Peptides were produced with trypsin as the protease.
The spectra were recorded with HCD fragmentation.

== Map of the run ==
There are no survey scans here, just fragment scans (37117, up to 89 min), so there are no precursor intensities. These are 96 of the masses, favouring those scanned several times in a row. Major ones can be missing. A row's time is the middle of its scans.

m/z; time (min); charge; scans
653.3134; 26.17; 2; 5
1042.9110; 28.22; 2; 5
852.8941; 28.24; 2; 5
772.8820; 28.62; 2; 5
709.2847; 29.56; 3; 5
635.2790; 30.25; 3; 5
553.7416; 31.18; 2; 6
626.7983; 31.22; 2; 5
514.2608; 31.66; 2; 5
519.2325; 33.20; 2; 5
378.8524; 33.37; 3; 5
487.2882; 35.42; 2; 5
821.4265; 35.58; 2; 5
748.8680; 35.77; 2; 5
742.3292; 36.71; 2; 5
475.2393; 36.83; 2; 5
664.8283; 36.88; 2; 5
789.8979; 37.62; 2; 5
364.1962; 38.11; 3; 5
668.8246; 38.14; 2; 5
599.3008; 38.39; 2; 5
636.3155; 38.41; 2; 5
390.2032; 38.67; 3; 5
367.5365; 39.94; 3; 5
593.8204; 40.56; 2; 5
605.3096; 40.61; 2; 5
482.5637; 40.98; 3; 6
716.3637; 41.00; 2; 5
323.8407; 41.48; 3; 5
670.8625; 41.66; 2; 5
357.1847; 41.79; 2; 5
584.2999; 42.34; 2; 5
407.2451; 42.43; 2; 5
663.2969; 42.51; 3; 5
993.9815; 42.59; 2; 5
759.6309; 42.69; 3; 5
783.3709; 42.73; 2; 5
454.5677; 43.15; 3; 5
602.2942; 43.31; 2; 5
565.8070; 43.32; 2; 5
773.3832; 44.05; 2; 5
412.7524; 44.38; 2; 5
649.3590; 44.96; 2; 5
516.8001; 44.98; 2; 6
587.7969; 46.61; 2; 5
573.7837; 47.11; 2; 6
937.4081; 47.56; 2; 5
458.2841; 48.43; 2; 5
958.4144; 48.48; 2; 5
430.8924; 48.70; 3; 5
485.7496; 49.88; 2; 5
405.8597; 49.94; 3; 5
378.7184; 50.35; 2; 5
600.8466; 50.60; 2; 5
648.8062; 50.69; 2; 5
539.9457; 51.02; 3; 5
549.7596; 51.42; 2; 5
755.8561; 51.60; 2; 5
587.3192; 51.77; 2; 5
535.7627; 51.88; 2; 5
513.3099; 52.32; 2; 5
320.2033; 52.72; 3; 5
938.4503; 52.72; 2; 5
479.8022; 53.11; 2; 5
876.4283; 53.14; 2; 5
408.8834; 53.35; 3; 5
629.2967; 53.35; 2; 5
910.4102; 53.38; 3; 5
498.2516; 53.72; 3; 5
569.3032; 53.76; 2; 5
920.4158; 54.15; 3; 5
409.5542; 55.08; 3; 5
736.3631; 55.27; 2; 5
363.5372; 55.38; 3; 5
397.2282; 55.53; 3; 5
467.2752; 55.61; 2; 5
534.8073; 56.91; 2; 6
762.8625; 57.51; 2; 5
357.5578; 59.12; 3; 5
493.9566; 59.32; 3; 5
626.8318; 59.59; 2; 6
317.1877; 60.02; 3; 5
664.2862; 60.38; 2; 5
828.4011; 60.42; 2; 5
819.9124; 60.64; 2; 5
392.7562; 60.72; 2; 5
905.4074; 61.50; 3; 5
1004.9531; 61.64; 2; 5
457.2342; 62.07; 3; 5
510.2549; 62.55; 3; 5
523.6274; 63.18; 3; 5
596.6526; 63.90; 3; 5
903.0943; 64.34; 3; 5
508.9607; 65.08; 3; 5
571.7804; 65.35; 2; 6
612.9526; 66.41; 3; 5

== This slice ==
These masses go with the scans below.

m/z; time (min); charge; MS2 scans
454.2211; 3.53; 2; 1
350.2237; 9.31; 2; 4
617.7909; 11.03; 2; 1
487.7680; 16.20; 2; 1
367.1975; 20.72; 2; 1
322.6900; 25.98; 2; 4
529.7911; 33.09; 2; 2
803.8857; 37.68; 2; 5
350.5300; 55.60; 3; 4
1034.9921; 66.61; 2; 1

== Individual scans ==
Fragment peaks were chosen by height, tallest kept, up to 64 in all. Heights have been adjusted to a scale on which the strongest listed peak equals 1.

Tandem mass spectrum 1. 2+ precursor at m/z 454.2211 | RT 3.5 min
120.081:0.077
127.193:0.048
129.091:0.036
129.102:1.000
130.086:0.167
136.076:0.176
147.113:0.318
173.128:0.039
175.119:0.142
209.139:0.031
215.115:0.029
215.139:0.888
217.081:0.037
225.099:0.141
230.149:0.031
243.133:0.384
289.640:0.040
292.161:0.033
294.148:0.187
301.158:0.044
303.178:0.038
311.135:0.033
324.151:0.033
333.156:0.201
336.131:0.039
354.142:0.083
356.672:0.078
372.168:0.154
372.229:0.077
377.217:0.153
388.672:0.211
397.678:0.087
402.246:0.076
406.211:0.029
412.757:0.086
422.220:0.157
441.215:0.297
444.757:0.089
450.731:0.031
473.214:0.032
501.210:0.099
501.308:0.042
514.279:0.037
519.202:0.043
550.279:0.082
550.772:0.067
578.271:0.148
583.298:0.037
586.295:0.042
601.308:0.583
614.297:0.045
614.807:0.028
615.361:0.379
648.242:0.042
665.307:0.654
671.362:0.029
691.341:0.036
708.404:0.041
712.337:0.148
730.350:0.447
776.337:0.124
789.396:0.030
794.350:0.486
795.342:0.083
Annotated peaks: y1 (147.113), y2 (294.148), y3 (441.215), y4 (578.271), y4^2+ (289.640), y5 (665.307), y5^2+ (333.156), y6 (794.350), y6^2+ (397.678), b2 (243.133), b5 (614.297), y1-H2O (129.102), y1-NH3 (130.086), y2-CH4SO (230.149), y3-CH4SO (377.217), y4-CH4SO (514.279), y5-CH4SO (601.308), y5-CH4SO^2+ (301.158), y5-H2O^2+ (324.151), y6-CH4SO (730.350), y6-H2O (776.337), y6-H2O^2+ (388.672), a2 (215.139), a5 (586.295), prec-CH4SO^2+ (422.220), int(ES) (217.081), int(SH) (225.099), int(ESH-H2O) (336.131), int(ESH) (354.142), int(SHF) (372.168), int(ESHF) (501.210), int(SHFM(ox)) (519.202), imm(F) (120.081)
Ranked matches:
* IESHFM(ox)K | confident, 99%

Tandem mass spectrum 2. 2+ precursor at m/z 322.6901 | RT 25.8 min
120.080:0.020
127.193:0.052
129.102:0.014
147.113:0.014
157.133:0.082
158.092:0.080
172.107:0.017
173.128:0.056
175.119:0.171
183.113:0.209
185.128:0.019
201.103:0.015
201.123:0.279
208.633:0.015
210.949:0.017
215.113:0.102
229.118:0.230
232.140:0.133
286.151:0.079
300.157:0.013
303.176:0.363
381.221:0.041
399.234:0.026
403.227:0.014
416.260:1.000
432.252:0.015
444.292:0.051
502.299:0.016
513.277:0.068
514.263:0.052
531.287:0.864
Annotated peaks: nothing assigned
Ranked matches: none found

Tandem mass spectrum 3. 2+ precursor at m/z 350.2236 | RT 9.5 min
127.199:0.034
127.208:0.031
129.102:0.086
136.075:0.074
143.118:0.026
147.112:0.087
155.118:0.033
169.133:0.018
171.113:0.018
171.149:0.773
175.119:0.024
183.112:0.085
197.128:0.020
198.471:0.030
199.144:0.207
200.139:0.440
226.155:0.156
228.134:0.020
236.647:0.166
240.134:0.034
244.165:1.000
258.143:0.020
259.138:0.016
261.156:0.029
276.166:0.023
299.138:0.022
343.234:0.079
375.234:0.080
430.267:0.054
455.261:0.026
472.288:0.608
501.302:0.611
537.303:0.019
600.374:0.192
Annotated peaks: y1 (147.112), y2 (244.165), y3 (343.234), y4 (430.267), y5 (501.302), y6 (600.374), b2 (199.144), y1-H2O (129.102), y2-H2O (226.155), a2 (171.149), int(VA-CO) (143.118), int(VP-CO) (169.133), int(VA) (171.113), int(VP) (197.128), int(VAS-H2O) (240.134), int(VAS) (258.143)
Ranked matches:
* VVASVPK | confident, 99%

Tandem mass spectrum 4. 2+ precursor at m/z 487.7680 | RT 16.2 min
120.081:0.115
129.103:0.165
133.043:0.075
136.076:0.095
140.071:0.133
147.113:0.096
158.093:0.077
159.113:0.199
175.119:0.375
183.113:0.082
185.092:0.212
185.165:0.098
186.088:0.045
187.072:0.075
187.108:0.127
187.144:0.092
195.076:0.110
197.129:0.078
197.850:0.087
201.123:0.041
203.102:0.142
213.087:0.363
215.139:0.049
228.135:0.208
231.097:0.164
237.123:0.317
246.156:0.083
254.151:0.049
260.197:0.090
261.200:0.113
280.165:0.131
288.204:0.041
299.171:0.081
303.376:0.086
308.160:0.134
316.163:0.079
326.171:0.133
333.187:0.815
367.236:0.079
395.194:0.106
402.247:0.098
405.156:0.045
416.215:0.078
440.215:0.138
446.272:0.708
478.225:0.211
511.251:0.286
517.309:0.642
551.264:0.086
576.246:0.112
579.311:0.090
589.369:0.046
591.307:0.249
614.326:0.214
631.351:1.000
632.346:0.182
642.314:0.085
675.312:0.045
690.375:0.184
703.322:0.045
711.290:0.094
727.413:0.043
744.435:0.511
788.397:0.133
Annotated peaks: y1 (175.119), y2 (246.156), y3 (333.187), y4 (446.272), y5 (517.309), y6 (631.351), y7 (744.435), b2 (231.097), y1-NH3 (158.093), y3-NH3 (316.163), y6-NH3 (614.326), y7-NH3 (727.413), b2-H2O (213.087), b3-H2O (326.171), b4-H2O (440.215), b5-H2O (511.251), a2 (203.102), int(IS-H2O) (183.113), int(NA) (186.088), int(TL-CO) (187.144), int(TL-H2O) (197.129), int(IS) (201.123), int(TL) (215.139), int(LN) (228.135), int(LNA) (299.171)
Ranked matches:
* ETLNAISAR | confident, 99%

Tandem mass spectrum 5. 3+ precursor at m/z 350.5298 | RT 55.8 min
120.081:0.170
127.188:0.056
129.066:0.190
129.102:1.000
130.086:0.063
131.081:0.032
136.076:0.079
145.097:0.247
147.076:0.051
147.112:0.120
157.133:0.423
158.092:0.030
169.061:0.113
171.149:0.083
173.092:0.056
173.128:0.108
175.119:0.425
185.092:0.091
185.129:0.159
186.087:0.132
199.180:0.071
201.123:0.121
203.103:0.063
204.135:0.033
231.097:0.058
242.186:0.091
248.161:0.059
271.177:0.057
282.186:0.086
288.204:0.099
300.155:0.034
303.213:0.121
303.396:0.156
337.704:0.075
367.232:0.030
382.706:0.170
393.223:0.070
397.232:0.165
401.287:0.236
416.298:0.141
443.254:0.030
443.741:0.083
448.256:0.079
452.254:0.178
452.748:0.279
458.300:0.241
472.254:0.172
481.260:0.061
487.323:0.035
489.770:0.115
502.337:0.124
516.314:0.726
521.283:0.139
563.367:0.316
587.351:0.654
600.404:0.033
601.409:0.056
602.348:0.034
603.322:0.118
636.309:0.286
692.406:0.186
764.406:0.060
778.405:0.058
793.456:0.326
Annotated peaks: y1 (175.119), y2 (303.213), y3 (416.298), y4 (563.367), y4^2+ (282.186), y5 (692.406), y6 (793.456), y6^2+ (397.232), y8^2+ (489.770), b2 (129.066), y1-NH3 (158.092), y5-H2O^2+ (337.704), y7-H2O^2+ (452.254), y7-NH3^2+ (452.748), y8-NH3^2+ (481.260), imm(F) (120.081)
Ranked matches:
* AGQTEFLKR | confident, 99%

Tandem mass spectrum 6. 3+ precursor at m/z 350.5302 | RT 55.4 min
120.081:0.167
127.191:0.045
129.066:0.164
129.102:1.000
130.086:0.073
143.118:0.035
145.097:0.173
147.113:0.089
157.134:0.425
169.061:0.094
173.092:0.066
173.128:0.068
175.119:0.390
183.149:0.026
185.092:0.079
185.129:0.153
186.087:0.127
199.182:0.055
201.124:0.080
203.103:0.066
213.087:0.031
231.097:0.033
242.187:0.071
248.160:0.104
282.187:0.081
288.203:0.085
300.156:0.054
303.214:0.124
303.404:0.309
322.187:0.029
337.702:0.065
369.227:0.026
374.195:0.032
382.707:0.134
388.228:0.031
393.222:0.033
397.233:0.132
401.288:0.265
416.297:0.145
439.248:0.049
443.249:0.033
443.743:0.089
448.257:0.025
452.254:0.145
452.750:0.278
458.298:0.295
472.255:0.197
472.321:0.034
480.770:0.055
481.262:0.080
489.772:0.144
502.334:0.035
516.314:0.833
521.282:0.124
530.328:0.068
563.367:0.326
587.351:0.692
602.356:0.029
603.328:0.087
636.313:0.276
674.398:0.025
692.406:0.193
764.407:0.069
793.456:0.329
The same precursor as scan 5 and at about the same time. Shared peaks include that scan's y2, y3, y4, y4^2+, y5, y6, y6^2+ and y8^2+.
Annotated peaks: y1 (175.119), y2 (303.214), y3 (416.297), y4 (563.367), y4^2+ (282.187), y5 (692.406), y6 (793.456), y6^2+ (397.233), y8^2+ (489.772), b2 (129.066), y5-H2O (674.398), y5-H2O^2+ (337.702), y6-H2O^2+ (388.228), y7-H2O^2+ (452.254), y7-NH3^2+ (452.750), y8-H2O^2+ (480.770), y8-NH3^2+ (481.262), imm(F) (120.081)
Ranked matches:
* AGQTEFLKR | confident, 99%

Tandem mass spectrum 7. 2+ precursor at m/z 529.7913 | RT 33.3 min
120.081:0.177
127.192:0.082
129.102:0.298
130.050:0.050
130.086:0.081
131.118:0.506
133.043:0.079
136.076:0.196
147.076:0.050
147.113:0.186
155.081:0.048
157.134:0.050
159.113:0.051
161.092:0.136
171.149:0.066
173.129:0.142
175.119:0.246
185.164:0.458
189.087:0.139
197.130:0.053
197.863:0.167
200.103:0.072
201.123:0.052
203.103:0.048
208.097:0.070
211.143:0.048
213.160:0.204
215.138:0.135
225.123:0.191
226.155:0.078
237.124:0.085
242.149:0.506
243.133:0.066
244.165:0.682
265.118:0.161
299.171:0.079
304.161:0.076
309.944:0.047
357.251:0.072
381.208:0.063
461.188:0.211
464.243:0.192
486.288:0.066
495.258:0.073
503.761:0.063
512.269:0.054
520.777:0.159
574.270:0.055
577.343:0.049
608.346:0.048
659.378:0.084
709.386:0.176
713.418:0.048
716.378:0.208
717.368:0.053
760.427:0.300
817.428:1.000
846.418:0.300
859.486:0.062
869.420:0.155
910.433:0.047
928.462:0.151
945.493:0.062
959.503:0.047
Annotated peaks: y1 (147.113), y2 (244.165), y3 (357.251), y4 (486.288), y6 (716.378), y7 (817.428), y8 (945.493), b2 (242.149), y1-H2O (129.102), y1-NH3 (130.086), y2-H2O (226.155), y5-H2O^2+ (299.171), y8-NH3 (928.462), y8-H2O^2+ (464.243), b2-NH3 (225.123), prec-H2O^2+ (520.777), int(TTEE) (461.188)
Ranked matches:
* LQTTEELPK | confident, 99%

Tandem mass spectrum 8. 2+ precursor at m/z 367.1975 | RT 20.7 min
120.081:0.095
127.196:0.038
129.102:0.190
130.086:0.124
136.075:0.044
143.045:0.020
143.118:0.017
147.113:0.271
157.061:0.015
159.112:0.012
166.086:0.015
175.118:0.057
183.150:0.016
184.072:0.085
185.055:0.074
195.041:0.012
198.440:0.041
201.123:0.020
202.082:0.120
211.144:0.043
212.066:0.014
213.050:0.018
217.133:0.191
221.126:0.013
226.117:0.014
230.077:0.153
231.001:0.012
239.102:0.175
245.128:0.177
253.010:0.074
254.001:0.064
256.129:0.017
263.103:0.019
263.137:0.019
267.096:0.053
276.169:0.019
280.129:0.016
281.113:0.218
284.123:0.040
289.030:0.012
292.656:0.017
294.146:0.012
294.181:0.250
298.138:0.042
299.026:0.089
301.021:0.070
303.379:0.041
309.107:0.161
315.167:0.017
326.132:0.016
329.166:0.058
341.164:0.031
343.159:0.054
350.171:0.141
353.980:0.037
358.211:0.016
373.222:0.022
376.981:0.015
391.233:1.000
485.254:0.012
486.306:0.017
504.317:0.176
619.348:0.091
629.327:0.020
Annotated peaks: nothing assigned
Ranked matches: none found

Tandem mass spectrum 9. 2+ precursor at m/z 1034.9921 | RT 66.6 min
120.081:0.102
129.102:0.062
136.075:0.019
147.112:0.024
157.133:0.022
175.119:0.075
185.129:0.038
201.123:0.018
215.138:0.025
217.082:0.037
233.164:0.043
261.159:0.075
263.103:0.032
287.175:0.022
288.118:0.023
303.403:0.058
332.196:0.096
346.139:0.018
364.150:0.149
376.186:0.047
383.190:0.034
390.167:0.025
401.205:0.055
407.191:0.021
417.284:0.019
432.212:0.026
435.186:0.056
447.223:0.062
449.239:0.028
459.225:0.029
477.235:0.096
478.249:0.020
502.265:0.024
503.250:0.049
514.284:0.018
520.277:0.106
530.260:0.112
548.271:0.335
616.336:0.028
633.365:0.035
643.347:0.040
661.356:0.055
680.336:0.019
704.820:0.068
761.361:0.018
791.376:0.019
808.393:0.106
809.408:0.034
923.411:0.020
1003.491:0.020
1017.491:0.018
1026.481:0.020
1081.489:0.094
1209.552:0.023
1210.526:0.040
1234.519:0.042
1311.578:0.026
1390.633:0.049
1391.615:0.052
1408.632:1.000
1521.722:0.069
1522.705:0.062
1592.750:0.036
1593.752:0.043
Annotated peaks: y1 (175.119), y5 (680.336), y6 (808.393), y9 (1081.489), y10 (1210.526), y11 (1311.578), y12 (1408.632), y12^2+ (704.820), y13 (1521.722), y13^2+ (761.361), y14 (1592.750), b2 (217.082), b3 (364.150), b4 (477.235), b5 (548.271), b6 (661.356), y12-H2O (1390.633), y12-NH3 (1391.615), b3-H2O (346.139), b4-H2O (459.225), b5-H2O (530.260), b6-H2O (643.347), a4 (449.239), a5 (520.277), prec-NH3^2+ (1026.481), int(LA-CO) (157.133), int(LA) (185.129), int(FL-CO) (233.164), int(FL) (261.159), int(DF) (263.103), int(TEG) (288.118), int(FLA) (332.196), int(DFL) (376.186), int(DFLA) (447.223), imm(F) (120.081), imm(Y) (136.075), y14 isotope (1593.752)
Ranked matches:
* TDFLAIPTEGTDQNYIDR | confident, 99%

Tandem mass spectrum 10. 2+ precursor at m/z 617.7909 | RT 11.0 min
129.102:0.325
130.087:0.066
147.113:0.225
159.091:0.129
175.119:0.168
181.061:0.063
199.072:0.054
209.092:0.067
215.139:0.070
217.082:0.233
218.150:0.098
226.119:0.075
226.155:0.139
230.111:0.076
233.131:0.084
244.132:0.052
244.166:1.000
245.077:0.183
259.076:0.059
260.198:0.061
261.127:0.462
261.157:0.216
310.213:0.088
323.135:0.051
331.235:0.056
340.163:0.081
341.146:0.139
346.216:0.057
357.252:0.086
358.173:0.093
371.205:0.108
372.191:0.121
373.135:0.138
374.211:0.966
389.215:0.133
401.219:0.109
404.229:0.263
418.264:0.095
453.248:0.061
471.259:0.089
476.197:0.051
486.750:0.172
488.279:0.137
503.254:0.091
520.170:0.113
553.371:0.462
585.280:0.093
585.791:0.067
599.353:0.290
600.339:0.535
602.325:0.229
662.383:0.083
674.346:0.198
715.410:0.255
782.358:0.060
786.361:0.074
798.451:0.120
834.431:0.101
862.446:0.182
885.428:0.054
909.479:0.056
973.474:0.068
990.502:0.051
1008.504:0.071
Annotated peaks: y1 (147.113), y2 (261.157), y3 (389.215), y4 (488.279), y5 (602.325), y6 (715.410), y7 (862.446), y8 (990.502), b2 (245.077), b3 (373.135), b4 (520.170), y1-H2O (129.102), y1-NH3 (130.087), y2-NH3 (244.132), y3-H2O (371.205), y3-NH3 (372.191), y4-NH3 (471.259), y7-CH4SO (798.451), y8-NH3 (973.474), a2 (217.082), prec-CH4SO^2+ (585.791)
Ranked matches:
* DEQM(ox)LNVQNK | confident, 99%

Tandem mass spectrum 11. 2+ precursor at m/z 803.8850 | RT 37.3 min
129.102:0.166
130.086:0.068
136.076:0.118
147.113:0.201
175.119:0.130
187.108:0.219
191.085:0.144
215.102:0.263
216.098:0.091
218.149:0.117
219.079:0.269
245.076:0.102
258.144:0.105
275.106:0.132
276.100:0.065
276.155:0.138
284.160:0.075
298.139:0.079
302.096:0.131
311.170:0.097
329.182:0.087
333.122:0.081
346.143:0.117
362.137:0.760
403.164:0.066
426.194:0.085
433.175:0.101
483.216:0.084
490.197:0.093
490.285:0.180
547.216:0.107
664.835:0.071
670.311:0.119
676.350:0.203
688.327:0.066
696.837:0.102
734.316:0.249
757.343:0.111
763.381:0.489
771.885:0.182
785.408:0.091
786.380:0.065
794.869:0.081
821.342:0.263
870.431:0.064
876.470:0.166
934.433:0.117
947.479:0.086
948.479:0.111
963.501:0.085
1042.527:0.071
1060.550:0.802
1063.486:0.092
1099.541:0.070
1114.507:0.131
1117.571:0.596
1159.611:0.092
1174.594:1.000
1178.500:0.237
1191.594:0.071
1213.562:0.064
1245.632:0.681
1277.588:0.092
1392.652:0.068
Annotated peaks: y1 (175.119), y6 (734.316), y7 (821.342), y8 (934.433), y9 (1063.486), y10 (1178.500), y11 (1277.588), b3 (329.182), b7 (785.408), y8-CH4SO (870.431), y10-CH4SO (1114.507), b3-H2O (311.170), prec-NH3^2+ (794.869)
Ranked matches:
* ISQVDELSPEM(ox)GER as its M+1 isotope | fairly confident, 85%

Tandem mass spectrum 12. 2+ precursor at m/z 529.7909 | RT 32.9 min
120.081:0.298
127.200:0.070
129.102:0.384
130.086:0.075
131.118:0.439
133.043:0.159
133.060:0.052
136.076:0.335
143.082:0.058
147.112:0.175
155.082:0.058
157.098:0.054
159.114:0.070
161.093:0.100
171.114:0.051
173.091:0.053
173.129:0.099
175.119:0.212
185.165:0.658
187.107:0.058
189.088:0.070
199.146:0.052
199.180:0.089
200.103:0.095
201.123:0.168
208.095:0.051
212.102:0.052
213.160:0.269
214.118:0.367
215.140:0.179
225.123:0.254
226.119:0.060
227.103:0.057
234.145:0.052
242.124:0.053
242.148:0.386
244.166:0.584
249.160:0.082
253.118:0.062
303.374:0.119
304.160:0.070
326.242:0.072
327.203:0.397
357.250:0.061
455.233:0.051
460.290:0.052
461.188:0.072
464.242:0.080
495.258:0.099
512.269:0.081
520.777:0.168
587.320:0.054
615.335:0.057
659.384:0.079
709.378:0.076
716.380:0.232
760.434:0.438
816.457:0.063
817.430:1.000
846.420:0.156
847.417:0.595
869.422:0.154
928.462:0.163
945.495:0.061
The same precursor as scan 7 and at about the same time. Recurring here: that scan's b2, y1, y2, y3, y6, y7 and y8.
Annotated peaks: y1 (147.112), y2 (244.166), y3 (357.250), y5 (615.335), y6 (716.380), y7 (817.430), y8 (945.495), b2 (242.148), y1-H2O (129.102), y1-NH3 (130.086), y8-NH3 (928.462), y8-H2O^2+ (464.242), b2-NH3 (225.123), int(TTEE) (461.188)
Ranked matches:
* LQTTEELPK | confident, 99%

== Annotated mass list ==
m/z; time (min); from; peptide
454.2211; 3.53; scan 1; IESHFM(ox)K
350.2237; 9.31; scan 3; VVASVPK
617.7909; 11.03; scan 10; DEQM(ox)LNVQNK
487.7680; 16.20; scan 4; ETLNAISAR
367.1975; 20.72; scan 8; unlabelled
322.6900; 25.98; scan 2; unlabelled
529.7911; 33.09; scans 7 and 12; LQTTEELPK
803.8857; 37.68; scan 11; ISQVDELSPEM(ox)GER as its M+1 isotope
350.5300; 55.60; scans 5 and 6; AGQTEFLKR
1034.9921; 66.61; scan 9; TDFLAIPTEGTDQNYIDR